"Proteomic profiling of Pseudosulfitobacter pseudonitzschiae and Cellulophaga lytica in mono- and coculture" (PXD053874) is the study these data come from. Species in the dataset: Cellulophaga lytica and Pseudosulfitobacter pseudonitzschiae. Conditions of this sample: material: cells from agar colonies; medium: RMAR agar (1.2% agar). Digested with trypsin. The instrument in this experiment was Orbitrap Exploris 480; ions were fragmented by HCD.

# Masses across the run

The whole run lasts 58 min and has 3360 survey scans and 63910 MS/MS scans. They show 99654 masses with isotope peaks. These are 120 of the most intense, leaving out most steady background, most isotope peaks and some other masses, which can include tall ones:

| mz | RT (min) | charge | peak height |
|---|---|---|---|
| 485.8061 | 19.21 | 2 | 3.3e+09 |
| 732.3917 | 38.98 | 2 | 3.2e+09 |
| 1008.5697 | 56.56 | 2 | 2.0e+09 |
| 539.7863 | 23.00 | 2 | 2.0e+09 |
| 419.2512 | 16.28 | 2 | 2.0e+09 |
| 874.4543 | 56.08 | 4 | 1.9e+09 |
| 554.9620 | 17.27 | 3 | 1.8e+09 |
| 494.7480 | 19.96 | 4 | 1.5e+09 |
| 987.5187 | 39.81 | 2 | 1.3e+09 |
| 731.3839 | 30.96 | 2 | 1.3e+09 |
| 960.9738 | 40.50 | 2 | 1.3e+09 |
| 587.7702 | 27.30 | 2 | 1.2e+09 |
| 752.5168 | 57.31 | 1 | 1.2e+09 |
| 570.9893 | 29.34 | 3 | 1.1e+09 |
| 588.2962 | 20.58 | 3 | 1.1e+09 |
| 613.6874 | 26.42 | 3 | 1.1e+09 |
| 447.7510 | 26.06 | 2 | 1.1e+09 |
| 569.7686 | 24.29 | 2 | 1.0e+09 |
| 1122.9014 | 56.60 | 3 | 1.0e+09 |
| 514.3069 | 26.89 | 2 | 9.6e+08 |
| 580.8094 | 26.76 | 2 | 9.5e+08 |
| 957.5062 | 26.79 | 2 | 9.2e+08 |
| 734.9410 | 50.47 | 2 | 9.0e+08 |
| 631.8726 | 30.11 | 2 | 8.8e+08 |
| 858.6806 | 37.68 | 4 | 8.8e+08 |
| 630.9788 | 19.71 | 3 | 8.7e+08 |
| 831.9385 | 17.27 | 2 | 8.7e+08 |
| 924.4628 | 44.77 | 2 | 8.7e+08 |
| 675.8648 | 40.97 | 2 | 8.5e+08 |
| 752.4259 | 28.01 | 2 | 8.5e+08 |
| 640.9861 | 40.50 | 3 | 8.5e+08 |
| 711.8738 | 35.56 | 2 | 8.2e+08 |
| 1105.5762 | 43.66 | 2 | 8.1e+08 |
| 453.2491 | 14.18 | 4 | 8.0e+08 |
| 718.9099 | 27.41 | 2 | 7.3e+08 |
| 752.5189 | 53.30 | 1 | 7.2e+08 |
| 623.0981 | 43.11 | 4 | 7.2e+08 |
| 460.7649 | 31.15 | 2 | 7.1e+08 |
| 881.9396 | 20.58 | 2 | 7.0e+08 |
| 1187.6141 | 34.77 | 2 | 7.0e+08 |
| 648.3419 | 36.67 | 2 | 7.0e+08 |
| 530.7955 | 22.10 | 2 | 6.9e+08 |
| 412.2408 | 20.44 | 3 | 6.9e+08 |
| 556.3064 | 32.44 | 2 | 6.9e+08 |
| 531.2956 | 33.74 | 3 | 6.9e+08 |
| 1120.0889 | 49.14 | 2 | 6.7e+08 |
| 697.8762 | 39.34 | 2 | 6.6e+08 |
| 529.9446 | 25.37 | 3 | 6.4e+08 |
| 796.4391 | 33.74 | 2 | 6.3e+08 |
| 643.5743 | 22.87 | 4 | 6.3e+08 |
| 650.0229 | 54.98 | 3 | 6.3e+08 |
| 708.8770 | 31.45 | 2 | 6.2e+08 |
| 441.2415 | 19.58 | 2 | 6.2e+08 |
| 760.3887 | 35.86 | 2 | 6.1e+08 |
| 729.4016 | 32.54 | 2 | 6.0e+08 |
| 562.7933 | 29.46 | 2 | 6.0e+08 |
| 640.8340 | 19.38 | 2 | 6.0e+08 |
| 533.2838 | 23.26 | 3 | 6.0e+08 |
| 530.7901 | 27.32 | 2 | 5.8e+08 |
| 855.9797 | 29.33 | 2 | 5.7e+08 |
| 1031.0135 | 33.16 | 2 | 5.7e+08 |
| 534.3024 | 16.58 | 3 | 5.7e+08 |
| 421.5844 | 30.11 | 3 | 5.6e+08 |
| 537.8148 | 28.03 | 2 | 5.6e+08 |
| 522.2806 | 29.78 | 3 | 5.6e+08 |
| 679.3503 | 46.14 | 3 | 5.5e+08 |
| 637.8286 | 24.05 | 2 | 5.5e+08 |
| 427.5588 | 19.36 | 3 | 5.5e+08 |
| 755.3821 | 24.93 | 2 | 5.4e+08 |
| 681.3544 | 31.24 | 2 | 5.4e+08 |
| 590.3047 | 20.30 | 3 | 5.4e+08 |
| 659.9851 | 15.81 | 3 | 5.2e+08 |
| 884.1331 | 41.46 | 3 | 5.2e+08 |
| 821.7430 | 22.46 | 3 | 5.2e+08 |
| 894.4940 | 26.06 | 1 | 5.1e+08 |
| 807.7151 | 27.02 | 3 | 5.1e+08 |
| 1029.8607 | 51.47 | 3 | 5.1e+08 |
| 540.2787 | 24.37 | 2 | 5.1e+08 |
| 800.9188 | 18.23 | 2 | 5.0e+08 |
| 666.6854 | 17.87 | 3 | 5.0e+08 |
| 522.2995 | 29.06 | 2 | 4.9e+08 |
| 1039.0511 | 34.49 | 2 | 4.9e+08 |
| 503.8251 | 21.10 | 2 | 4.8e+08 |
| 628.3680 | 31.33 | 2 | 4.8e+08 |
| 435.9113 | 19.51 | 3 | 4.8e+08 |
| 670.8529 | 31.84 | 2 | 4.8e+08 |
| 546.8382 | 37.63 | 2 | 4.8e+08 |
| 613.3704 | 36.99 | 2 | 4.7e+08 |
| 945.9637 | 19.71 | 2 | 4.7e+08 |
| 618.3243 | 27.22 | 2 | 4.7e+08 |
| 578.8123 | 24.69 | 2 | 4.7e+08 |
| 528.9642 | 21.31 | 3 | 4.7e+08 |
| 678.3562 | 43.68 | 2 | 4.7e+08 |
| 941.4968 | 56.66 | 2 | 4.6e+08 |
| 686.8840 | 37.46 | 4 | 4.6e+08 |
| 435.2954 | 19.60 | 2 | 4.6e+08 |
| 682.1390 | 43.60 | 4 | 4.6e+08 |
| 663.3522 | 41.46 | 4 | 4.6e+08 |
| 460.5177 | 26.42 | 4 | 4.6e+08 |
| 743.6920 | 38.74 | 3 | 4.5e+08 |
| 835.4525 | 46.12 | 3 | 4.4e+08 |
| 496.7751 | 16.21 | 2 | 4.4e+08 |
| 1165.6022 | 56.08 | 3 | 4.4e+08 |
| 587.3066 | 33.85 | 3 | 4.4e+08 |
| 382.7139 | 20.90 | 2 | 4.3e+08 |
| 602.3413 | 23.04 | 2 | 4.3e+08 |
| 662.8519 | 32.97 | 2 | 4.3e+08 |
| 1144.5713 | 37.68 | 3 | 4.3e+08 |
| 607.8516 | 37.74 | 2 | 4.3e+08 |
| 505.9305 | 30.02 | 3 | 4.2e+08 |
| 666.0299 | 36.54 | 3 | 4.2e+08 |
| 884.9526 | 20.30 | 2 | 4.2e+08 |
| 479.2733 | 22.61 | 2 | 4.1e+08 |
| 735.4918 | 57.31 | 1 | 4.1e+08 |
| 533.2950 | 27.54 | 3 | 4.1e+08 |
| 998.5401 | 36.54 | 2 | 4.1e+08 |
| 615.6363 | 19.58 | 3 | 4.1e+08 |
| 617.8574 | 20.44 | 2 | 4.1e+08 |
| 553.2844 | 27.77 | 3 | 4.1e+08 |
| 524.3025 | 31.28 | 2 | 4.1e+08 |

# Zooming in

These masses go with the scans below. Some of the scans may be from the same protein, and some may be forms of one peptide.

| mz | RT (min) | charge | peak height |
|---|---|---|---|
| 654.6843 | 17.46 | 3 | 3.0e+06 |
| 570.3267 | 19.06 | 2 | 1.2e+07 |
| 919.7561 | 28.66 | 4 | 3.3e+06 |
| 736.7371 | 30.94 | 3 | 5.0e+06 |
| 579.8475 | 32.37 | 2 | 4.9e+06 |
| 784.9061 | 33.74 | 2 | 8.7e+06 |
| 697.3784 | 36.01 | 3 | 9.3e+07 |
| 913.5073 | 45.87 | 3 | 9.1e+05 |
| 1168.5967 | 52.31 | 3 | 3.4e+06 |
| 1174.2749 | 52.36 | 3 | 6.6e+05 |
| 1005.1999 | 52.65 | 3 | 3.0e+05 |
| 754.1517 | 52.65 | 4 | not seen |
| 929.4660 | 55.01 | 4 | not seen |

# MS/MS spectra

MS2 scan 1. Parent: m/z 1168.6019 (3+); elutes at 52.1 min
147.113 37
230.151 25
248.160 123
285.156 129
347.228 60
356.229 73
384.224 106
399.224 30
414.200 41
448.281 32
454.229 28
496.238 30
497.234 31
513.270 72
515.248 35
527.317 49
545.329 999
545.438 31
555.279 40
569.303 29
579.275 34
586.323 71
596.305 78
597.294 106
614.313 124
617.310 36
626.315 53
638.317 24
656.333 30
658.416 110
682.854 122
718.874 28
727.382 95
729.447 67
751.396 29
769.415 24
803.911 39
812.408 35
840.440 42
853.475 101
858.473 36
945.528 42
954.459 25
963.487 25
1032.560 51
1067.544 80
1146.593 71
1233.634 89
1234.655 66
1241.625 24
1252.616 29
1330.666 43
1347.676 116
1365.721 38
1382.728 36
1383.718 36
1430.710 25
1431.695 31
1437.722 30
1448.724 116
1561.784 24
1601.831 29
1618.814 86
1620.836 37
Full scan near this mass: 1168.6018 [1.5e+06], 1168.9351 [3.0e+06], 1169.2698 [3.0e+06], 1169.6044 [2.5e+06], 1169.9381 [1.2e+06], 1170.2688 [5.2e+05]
Proposed peptide: VANVETPENITTIASTMLGLTNSNSSEALPTVTK, 0.99
From: Cytochrome c domain-containing protein (Celly_0450, F0R9G3)
Ion assignments:
| m/z | ion |
|---|---|
| 147.11 | y1 |
| 230.15 | y2-H2O |
| 248.16 | y2 |
| 285.16 | b3 |
| 347.23 | y3 |
| 356.23 | y7-H2O(2+) |
| 384.22 | b4 |
| 399.22 | internal PTVT |
| 414.20 | internal ANVE |
| 448.28 | y4 |
| 454.23 | internal PENI |
| 496.24 | b5-NH3 |
| 513.27 | b5 |
| 527.32 | y5-H2O |
| 545.33 | y5 |
| 555.28 | internal PENIT |
| 586.32 | a6 |
| 596.31 | b6-H2O |
| 597.29 | b6-NH3 |
| 614.31 | b6 |
| 617.31 | y12(2+) |
| 658.42 | y6 |
| 729.45 | y7 |
| 945.53 | y9 |
| 954.46 | b9 |
| 1032.56 | y10 |
| 1067.54 | b10 |
| 1146.59 | y11 |
| 1233.63 | y12 |
| 1252.62 | b12-NH3 |
| 1330.67 | y13-NH3 |
| 1347.68 | y13 |
| 1382.73 | b13 |
| 1430.71 | y14-H2O |
| 1431.70 | y14-NH3 |
| 1448.72 | y14 |
| 1561.78 | y15 |
| 1601.83 | y16-NH3 |
| 1618.81 | y16 |

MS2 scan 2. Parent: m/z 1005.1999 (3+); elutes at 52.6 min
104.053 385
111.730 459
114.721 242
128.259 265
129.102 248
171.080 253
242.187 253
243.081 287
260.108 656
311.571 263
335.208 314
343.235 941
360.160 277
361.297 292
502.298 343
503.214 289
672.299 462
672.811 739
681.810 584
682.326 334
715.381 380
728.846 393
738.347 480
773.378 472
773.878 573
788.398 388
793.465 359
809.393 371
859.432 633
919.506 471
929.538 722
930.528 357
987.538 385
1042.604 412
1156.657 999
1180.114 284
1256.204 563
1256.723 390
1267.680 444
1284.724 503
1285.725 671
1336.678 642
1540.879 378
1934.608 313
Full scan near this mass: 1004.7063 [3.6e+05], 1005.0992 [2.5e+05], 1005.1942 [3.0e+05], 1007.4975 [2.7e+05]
Proposed peptide: MQMNPHFIFNTLAAIQNITLEKDPVK, 0.90
From: Signal transduction histidine kinase, LytS (Celly_3078, F0RDF3)
Ion assignments:
| m/z | ion |
|---|---|
| 104.05 | imm(M) |
| 129.10 | y1-H2O |
| 243.08 | b2-NH3 |
| 260.11 | b2 |
| 343.24 | y3 |
| 672.30 | b11-H2O(2+) |
| 672.81 | b11-NH3(2+) |
| 728.85 | b12-H2O(2+) |
| 773.38 | b13(2+) |
| 773.88 | b13(2+) isotope |
| 929.54 | y8 |
| 1042.60 | y9 |
| 1156.66 | y10 |
| 1267.68 | y11-NH3 |
| 1284.72 | y11 |
| 1285.73 | y11 isotope |

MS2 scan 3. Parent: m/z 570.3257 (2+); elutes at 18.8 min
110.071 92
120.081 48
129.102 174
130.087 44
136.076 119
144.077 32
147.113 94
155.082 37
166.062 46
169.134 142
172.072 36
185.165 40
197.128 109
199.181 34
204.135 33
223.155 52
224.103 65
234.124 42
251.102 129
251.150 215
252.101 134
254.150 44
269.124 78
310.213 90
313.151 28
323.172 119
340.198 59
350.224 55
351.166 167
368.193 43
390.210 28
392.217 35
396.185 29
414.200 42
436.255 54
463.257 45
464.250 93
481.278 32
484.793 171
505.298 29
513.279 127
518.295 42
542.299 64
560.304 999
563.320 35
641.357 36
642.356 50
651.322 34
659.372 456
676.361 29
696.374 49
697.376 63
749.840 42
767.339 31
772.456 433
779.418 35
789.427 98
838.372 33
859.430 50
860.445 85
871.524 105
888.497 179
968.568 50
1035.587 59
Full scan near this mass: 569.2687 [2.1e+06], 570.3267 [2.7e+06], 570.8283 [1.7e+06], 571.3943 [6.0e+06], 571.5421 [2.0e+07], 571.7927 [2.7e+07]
Proposed peptide: NGPVLVPGSATK, 0.99
From: Cytochrome c domain-containing protein (Celly_0450, F0R9G3)
Ion assignments:
| m/z | ion |
|---|---|
| 129.10 | y1-H2O |
| 130.09 | y1-NH3 |
| 144.08 | a2 |
| 147.11 | y1 |
| 155.08 | internal GP |
| 169.13 | internal PV-CO |
| 172.07 | b2 |
| 197.13 | internal PV |
| 254.15 | internal GPV |
| 269.12 | b3 |
| 310.21 | internal PVL |
| 313.15 | internal PGSA |
| 340.20 | a4 |
| 351.17 | b4-NH3 |
| 368.19 | b4 |
| 414.20 | internal PGSAT |
| 464.25 | b5-NH3 |
| 481.28 | b5 |
| 484.79 | y10(2+) |
| 560.30 | y6 |
| 563.32 | b6-NH3 |
| 641.36 | y7-H2O |
| 659.37 | y7 |
| 772.46 | y8 |
| 871.52 | y9 |
Probable co-eluting peptide: LHVFHLSTGK (2+), giving y2 204.14, b2 251.15, y4 392.22, y5 505.30, y6 642.36, y7 789.43, y8 888.50

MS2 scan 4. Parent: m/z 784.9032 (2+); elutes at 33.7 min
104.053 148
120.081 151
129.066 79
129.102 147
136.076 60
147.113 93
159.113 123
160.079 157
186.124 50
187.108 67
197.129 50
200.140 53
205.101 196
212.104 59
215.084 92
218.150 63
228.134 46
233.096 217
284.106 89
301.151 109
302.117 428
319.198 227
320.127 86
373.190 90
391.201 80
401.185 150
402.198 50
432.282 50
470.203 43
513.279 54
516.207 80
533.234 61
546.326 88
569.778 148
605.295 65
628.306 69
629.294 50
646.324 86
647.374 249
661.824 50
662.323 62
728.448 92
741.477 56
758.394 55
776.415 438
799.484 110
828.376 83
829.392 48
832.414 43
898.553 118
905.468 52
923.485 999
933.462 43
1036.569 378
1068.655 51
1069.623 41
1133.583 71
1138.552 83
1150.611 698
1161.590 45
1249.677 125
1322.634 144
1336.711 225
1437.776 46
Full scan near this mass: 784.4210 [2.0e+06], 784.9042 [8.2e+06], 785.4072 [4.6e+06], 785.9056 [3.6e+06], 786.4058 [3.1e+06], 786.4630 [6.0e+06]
Proposed peptide: MTSVNLFETNITAK, 0.99
From: Cytochrome c domain-containing protein (Celly_0450, F0R9G3)
Ion assignments:
| m/z | ion |
|---|---|
| 104.05 | imm(M) |
| 120.08 | imm(F) |
| 129.10 | y1-H2O |
| 147.11 | y1 |
| 159.11 | internal SV-CO |
| 187.11 | internal SV |
| 200.14 | y2-H2O |
| 205.10 | a2 |
| 215.08 | b2-H2O |
| 218.15 | y2 |
| 228.13 | internal NL |
| 233.10 | b2 |
| 301.15 | internal SVN |
| 302.12 | b3-H2O |
| 319.20 | y3 |
| 320.13 | b3 |
| 401.19 | b4-H2O |
| 402.20 | internal TSVN |
| 432.28 | y4 |
| 516.21 | b5-NH3 |
| 533.23 | b5 |
| 546.33 | y5 |
| 629.29 | b6-NH3 |
| 646.32 | b6 |
| 647.37 | y6 |
| 776.42 | y7 |
| 905.47 | y8-H2O |
| 923.49 | y8 |
| 1036.57 | y9 |
| 1133.58 | y10-NH3 |
| 1150.61 | y10 |
| 1249.68 | y11 |
| 1336.71 | y12 |

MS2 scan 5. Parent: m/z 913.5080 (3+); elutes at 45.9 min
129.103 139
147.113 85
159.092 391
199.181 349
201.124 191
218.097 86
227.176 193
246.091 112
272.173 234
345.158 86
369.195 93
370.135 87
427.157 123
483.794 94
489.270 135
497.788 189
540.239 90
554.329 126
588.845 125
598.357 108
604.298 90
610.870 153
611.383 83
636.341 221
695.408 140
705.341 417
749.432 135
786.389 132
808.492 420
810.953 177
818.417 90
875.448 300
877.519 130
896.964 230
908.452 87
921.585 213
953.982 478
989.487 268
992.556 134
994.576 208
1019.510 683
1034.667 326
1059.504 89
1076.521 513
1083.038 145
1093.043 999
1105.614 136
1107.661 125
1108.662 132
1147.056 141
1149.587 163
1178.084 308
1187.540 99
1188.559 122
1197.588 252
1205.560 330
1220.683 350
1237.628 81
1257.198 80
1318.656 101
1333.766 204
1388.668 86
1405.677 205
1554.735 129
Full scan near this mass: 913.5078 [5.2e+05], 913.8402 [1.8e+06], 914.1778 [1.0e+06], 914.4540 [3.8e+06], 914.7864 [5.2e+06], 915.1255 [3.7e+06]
Proposed peptide: LLPIKENIIWLSLESNGITDENVK, 0.99
From: Cytochrome c domain-containing protein (Celly_0450, F0R9G3)
Ion assignments:
| m/z | ion |
|---|---|
| 129.10 | y1-H2O |
| 147.11 | y1 |
| 159.09 | imm(W) |
| 199.18 | a2 |
| 227.18 | b2 |
| 489.27 | y4 |
| 604.30 | y5 |
| 610.87 | b10(2+) |
| 695.41 | internal PIKENI |
| 705.34 | y6 |
| 808.49 | b7 |
| 818.42 | y7 |
| 875.45 | y8 |
| 921.59 | b8 |
| 989.49 | y9 |
| 1034.67 | b9 |
| 1059.50 | y10-NH3 |
| 1076.52 | y10 |
| 1187.54 | y11-H2O |
| 1188.56 | y11-NH3 |
| 1205.56 | y11 |
| 1318.66 | y12 |
| 1388.67 | y13-NH3 |
| 1405.68 | y13 |

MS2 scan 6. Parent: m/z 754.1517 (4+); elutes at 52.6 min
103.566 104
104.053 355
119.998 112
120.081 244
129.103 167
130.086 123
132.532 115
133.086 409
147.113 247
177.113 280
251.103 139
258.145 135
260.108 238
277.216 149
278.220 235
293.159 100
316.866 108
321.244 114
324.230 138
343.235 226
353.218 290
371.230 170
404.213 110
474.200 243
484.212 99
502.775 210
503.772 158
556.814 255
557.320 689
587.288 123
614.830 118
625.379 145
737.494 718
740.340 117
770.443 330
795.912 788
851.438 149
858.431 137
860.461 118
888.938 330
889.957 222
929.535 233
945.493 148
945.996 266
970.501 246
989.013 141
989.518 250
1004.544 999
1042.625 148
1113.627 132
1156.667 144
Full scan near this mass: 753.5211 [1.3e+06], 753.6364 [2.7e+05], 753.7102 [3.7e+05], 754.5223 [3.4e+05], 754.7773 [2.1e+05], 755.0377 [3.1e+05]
Same neutral mass as scan 2, in a different charge state and at about the same time. Shared peaks include scan 2's b2, y3, y8, y9 and y10.
Proposed peptide: MQMNPHFIFNTLAAIQNITLEKDPVK, 0.90
From: Signal transduction histidine kinase, LytS (Celly_3078, F0RDF3)
Ion assignments:
| m/z | ion |
|---|---|
| 104.05 | imm(M) |
| 120.08 | imm(F) |
| 129.10 | y1-H2O |
| 130.09 | y1-NH3 |
| 147.11 | y1 |
| 260.11 | b2 |
| 343.24 | y3 |
| 770.44 | y14(2+) |
| 929.54 | y8 |
| 1042.63 | y9 |
| 1156.67 | y10 |

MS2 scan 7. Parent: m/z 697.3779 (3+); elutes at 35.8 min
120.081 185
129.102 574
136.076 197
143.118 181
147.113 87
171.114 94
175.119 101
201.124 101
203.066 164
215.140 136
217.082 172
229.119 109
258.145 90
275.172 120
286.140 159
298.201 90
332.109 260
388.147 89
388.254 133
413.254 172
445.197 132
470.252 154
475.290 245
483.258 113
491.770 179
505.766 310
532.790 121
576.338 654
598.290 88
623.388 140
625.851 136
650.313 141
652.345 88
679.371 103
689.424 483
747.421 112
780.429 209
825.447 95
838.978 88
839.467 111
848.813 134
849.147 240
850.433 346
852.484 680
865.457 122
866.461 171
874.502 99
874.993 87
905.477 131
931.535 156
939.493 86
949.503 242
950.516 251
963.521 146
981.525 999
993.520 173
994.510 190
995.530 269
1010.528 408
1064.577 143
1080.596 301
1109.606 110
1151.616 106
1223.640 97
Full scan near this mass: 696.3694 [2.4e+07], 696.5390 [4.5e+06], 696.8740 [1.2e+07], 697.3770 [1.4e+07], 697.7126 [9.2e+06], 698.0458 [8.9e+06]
Proposed peptide: LGKNPISDNAVEYLTSLQK, 0.99
From: Cytochrome c domain-containing protein (Celly_0450, F0R9G3)
Ion assignments:
| m/z | ion |
|---|---|
| 129.10 | y1-H2O |
| 136.08 | imm(Y) |
| 143.12 | a2 |
| 147.11 | y1 |
| 171.11 | b2 |
| 201.12 | internal IS |
| 215.14 | internal LT |
| 229.12 | internal VE |
| 258.15 | y2-NH3 |
| 275.17 | y2 |
| 388.15 | internal SDNA |
| 388.25 | y3 |
| 413.25 | b4 |
| 470.25 | b9(2+) |
| 475.29 | y4 |
| 505.77 | b10(2+) |
| 576.34 | y5 |
| 623.39 | b6 |
| 689.42 | y6 |
| 825.45 | b8 |
| 852.48 | y7 |
| 939.49 | b9 |
| 963.52 | y8-H2O |
| 981.53 | y8 |
| 1010.53 | b10 |
| 1080.60 | y9 |
| 1109.61 | b11 |
| 1151.62 | y10 |
Probable co-eluting peptide: SDEIVSIFSDGPK (2+), giving b2 203.07, b3 332.11, b4 445.20, y6 650.31, y8 850.43, y9 949.50

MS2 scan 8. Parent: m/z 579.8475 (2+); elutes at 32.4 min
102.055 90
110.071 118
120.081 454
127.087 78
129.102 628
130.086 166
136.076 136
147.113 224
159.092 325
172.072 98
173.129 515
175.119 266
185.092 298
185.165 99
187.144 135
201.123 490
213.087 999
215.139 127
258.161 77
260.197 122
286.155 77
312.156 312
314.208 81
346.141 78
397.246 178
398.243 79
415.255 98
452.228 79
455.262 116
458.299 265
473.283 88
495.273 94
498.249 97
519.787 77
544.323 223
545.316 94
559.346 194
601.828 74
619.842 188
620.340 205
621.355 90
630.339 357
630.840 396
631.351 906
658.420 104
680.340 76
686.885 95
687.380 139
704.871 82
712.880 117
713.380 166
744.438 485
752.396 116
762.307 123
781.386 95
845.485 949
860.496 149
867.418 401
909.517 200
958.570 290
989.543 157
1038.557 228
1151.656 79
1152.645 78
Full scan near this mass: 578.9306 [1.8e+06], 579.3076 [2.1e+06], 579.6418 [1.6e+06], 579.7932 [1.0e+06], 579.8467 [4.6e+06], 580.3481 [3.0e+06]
Proposed peptide: SLITLSAANLR, 0.99
From: Signal transduction histidine kinase, LytS (Celly_3078, F0RDF3)
Ion assignments:
| m/z | ion |
|---|---|
| 173.13 | a2 |
| 175.12 | y1 |
| 201.12 | b2 |
| 314.21 | b3 |
| 397.25 | b4-H2O |
| 415.26 | b4 |
| 473.28 | y4 |
| 544.32 | y5 |
| 631.35 | y6 |
| 744.44 | y7 |
| 845.49 | y8 |
| 958.57 | y9 |

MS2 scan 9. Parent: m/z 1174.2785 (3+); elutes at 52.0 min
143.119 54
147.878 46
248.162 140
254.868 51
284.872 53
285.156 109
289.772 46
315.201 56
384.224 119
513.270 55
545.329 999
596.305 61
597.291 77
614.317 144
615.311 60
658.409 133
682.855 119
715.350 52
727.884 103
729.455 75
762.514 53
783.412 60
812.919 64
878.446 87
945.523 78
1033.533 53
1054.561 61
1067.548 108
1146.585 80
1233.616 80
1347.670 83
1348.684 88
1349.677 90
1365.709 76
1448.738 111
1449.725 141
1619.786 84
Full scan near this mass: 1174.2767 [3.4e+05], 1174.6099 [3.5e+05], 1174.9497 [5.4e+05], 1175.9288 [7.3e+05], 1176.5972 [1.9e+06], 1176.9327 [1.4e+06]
Proposed peptide: VANVETPENITTIASTM[Oxidation]LGLTNSNSSEALPTVTK as its M+1 isotope, 0.75 or VANVETPENITTIASTM[Oxidation]LGLTN[Deamidated]SNSSEALPTVTK, 0.10
The extra dalton could be deamidation or an isotope peak.
From: Cytochrome c domain-containing protein (Celly_0450, F0R9G3)
Ion assignments (first sequence):
| m/z | ion |
|---|---|
| 143.12 | a2 |
| 248.16 | y2 |
| 285.16 | b3 |
| 384.22 | b4 |
| 513.27 | b5 |
| 545.33 | y5 |
| 596.31 | b6-H2O |
| 597.29 | b6-NH3 |
| 614.32 | b6 |
| 658.41 | y6 |
| 729.46 | y7 |
| 945.52 | y9 |
| 1067.55 | b10 |
| 1146.59 | y11 |
| 1233.62 | y12 |
| 1347.67 | y13 |
| 1348.68 | y13 isotope |
| 1349.68 | y13 2nd isotope |
| 1365.71 | b13-NH3 |
| 1448.74 | y14 |

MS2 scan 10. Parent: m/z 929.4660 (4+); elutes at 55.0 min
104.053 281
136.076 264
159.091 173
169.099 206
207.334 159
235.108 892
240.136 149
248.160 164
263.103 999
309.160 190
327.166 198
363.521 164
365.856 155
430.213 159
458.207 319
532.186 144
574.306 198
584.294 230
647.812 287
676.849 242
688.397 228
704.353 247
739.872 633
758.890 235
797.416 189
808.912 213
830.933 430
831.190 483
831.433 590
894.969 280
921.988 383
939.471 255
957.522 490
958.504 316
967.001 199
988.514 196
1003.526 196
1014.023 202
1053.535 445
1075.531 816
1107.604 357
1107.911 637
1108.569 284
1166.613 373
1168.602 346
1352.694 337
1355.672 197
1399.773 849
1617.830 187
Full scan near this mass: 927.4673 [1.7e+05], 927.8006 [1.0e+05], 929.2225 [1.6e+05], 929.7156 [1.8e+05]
Proposed peptide: DFMPPEGKTPLTDEEIAIITYWINSSNAGFKTK as its M+1 isotope, 0.90
From: Cytochrome c domain-containing protein (Celly_0450, F0R9G3)
Ion assignments:
| m/z | ion |
|---|---|
| 104.05 | imm(M) |
| 136.08 | imm(Y) |
| 159.09 | imm(W) |
| 235.11 | a2 |
| 248.16 | y2 |
| 263.10 | b2 |
| 676.85 | y12(2+) |
| 808.91 | y14(2+) |
| 830.93 | y30(4+) |
| 831.19 | y30(4+) isotope |
| 921.99 | y16(2+) |
| 939.47 | y9 |
| 957.52 | y17(2+) |
| 1053.54 | y10 |
| 1166.61 | y11 |
| 1352.69 | y12 |

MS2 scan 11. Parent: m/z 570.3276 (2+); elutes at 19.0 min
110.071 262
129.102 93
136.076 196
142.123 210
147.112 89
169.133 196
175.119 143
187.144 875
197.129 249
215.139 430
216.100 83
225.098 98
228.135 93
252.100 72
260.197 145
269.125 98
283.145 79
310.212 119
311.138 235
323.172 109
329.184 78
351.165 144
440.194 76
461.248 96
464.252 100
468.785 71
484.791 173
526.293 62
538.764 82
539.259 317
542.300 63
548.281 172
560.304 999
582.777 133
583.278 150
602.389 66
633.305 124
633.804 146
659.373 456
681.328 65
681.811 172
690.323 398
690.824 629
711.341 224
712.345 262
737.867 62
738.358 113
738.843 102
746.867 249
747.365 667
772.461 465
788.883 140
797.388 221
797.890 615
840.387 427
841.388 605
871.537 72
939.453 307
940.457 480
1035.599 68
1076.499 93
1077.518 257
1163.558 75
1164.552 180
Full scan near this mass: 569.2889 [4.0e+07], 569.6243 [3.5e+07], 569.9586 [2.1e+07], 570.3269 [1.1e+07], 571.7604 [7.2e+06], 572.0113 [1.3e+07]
Same precursor as scan 3 and at about the same time. Shared peaks include scan 3's b3, y1, y6, y7, y8, y9 and y10(2+).
Proposed peptide: NGPVLVPGSATK, 0.99
From: Cytochrome c domain-containing protein (Celly_0450, F0R9G3)
Ion assignments:
| m/z | ion |
|---|---|
| 129.10 | y1-H2O |
| 147.11 | y1 |
| 252.10 | b3-NH3 |
| 269.13 | b3 |
| 351.17 | b4-NH3 |
| 464.25 | b5-NH3 |
| 484.79 | y10(2+) |
| 542.30 | y6-H2O |
| 560.30 | y6 |
| 659.37 | y7 |
| 772.46 | y8 |
| 871.54 | y9 |

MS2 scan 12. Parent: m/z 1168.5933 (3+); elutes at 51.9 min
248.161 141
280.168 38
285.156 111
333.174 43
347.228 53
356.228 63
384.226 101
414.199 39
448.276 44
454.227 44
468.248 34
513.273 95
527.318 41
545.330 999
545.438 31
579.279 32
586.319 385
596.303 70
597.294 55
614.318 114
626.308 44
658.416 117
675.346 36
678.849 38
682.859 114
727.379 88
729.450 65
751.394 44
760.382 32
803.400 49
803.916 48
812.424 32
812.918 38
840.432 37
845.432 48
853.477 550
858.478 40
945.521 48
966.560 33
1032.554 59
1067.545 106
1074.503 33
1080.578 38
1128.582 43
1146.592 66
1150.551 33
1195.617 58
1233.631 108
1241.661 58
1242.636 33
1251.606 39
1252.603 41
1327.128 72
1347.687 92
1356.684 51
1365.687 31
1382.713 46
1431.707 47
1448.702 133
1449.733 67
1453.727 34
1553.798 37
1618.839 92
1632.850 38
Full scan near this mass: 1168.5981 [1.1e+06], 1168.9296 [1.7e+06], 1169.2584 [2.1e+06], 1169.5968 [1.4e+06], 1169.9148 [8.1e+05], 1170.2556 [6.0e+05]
Same precursor as scan 1 and at about the same time. The peaks in common include that scan's y7, y9, y10, y11, y12, y13, y14 and y16.
Proposed peptide: VANVETPENITTIASTMLGLTNSNSSEALPTVTK, 0.90
From: Cytochrome c domain-containing protein (Celly_0450, F0R9G3)
Ion assignments:
| m/z | ion |
|---|---|
| 248.16 | y2 |
| 285.16 | b3 |
| 347.23 | y3 |
| 356.23 | y7-H2O(2+) |
| 384.23 | b4 |
| 414.20 | internal ANVE |
| 448.28 | y4 |
| 454.23 | internal PENI |
| 513.27 | b5 |
| 527.32 | y5-H2O |
| 545.33 | y5 |
| 586.32 | a6 |
| 596.30 | b6-H2O |
| 597.29 | b6-NH3 |
| 614.32 | b6 |
| 658.42 | y6 |
| 729.45 | y7 |
| 858.48 | y8 |
| 945.52 | y9 |
| 1032.55 | y10 |
| 1067.55 | b10 |
| 1128.58 | y11-H2O |
| 1146.59 | y11 |
| 1233.63 | y12 |
| 1251.61 | b12-H2O |
| 1252.60 | b12-NH3 |
| 1347.69 | y13 |
| 1365.69 | b13-NH3 |
| 1382.71 | b13 |
| 1431.71 | y14-NH3 |
| 1448.70 | y14 |
| 1453.73 | b14 |
| 1618.84 | y16 |

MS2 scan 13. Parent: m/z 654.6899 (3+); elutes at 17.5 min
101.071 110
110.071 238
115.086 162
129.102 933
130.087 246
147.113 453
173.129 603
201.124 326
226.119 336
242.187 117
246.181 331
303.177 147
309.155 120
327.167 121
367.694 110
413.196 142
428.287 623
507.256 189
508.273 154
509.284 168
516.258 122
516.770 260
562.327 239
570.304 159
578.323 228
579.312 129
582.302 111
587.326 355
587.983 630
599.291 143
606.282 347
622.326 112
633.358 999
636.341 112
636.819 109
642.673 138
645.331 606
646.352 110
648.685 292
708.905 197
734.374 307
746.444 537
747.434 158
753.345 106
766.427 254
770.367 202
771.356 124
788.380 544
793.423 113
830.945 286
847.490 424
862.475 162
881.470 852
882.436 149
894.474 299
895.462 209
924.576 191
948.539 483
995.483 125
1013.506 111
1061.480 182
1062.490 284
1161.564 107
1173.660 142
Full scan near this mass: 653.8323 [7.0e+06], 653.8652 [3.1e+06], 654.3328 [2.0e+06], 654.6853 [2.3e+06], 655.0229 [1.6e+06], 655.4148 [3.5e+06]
Proposed peptide: unassigned

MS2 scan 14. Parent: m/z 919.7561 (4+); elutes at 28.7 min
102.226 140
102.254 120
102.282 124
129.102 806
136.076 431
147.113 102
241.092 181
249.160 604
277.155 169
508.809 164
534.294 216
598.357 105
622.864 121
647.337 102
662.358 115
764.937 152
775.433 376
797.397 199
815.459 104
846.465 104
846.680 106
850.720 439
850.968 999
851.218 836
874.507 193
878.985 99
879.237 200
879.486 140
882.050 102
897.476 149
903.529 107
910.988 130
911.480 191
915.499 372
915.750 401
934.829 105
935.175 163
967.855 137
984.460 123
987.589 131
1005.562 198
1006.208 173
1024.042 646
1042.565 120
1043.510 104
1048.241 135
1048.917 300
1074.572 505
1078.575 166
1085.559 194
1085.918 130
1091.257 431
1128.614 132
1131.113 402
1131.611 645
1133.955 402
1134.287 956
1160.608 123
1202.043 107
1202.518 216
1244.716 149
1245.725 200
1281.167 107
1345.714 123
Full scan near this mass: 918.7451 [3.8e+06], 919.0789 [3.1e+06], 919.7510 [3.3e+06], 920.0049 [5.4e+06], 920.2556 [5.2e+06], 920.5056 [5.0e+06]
Proposed peptide: unidentified

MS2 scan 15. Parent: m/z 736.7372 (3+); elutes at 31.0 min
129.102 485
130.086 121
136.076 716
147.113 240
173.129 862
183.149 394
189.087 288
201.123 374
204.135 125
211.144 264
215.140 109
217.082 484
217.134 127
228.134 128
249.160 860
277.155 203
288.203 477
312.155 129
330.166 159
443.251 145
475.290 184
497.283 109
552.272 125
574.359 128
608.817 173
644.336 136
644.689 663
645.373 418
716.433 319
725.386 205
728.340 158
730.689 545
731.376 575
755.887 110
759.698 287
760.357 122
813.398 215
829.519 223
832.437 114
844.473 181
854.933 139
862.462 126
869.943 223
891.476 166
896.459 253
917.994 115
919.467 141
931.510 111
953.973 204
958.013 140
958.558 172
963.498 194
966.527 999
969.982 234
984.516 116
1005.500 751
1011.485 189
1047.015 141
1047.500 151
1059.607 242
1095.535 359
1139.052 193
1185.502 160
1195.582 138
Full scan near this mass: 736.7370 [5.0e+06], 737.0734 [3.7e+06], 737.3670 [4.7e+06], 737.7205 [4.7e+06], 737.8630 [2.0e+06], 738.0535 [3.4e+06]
Proposed peptide: YLPFNKEEKTELAAVTNLK, 0.99
From: Cytochrome c domain-containing protein (Celly_0450, F0R9G3)
Ion assignments:
| m/z | ion |
|---|---|
| 129.10 | y1-H2O |
| 130.09 | y1-NH3 |
| 136.08 | imm(Y) |
| 147.11 | y1 |
| 249.16 | a2 |
| 277.16 | b2 |
| 475.29 | y4 |
| 574.36 | y5 |
| 644.69 | y17(3+) |
| 716.43 | y7 |
| 829.52 | y8 |
| 844.47 | y15(2+) |
| 917.99 | b16(2+) |
| 958.01 | y17-NH3(2+) |
| 958.56 | y9 |
| 966.53 | y17(2+) |
| 1059.61 | y10 |

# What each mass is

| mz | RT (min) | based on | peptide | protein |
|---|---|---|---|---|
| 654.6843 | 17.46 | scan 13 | unassigned | - |
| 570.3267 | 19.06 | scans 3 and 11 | NGPVLVPGSATK | Cytochrome c domain-containing protein (F0R9G3) |
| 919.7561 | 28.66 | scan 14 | unassigned | - |
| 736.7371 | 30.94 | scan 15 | YLPFNKEEKTELAAVTNLK | Cytochrome c domain-containing protein (F0R9G3) |
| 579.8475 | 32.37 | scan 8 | SLITLSAANLR | Signal transduction histidine kinase, LytS (F0RDF3) |
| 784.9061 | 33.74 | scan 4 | MTSVNLFETNITAK | Cytochrome c domain-containing protein (F0R9G3) |
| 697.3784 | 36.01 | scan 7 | LGKNPISDNAVEYLTSLQK | Cytochrome c domain-containing protein (F0R9G3) |
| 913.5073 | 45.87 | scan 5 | LLPIKENIIWLSLESNGITDENVK | Cytochrome c domain-containing protein (F0R9G3) |
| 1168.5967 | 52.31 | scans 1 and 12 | VANVETPENITTIASTMLGLTNSNSSEALPTVTK | Cytochrome c domain-containing protein (F0R9G3) |
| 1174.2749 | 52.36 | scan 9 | VANVETPENITTIASTM[Oxidation]LGLTNSNSSEALPTVTK as its M+1 isotope (uncertain) | Cytochrome c domain-containing protein (F0R9G3) |
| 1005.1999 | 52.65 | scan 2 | MQMNPHFIFNTLAAIQNITLEKDPVK | Signal transduction histidine kinase, LytS (F0RDF3) |
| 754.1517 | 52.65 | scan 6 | MQMNPHFIFNTLAAIQNITLEKDPVK | Signal transduction histidine kinase, LytS (F0RDF3) |
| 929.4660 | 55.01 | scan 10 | DFMPPEGKTPLTDEEIAIITYWINSSNAGFKTK as its M+1 isotope | Cytochrome c domain-containing protein (F0R9G3) |

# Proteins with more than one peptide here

- Scans 1, 3, 4, 5, 7, 9, 10, 11, 12 and 15: 7 peptides of Cytochrome c domain-containing protein (Celly_0450, F0R9G3). These scans cover residues 148-166, 210-221, 236-302, 352-375 and 388-420 of its 461 residues.
- Scans 2, 6 and 8: 2 peptides of Signal transduction histidine kinase, LytS (Celly_3078, F0RDF3). These scans cover residues 112-122 and 419-444 of its 614 residues.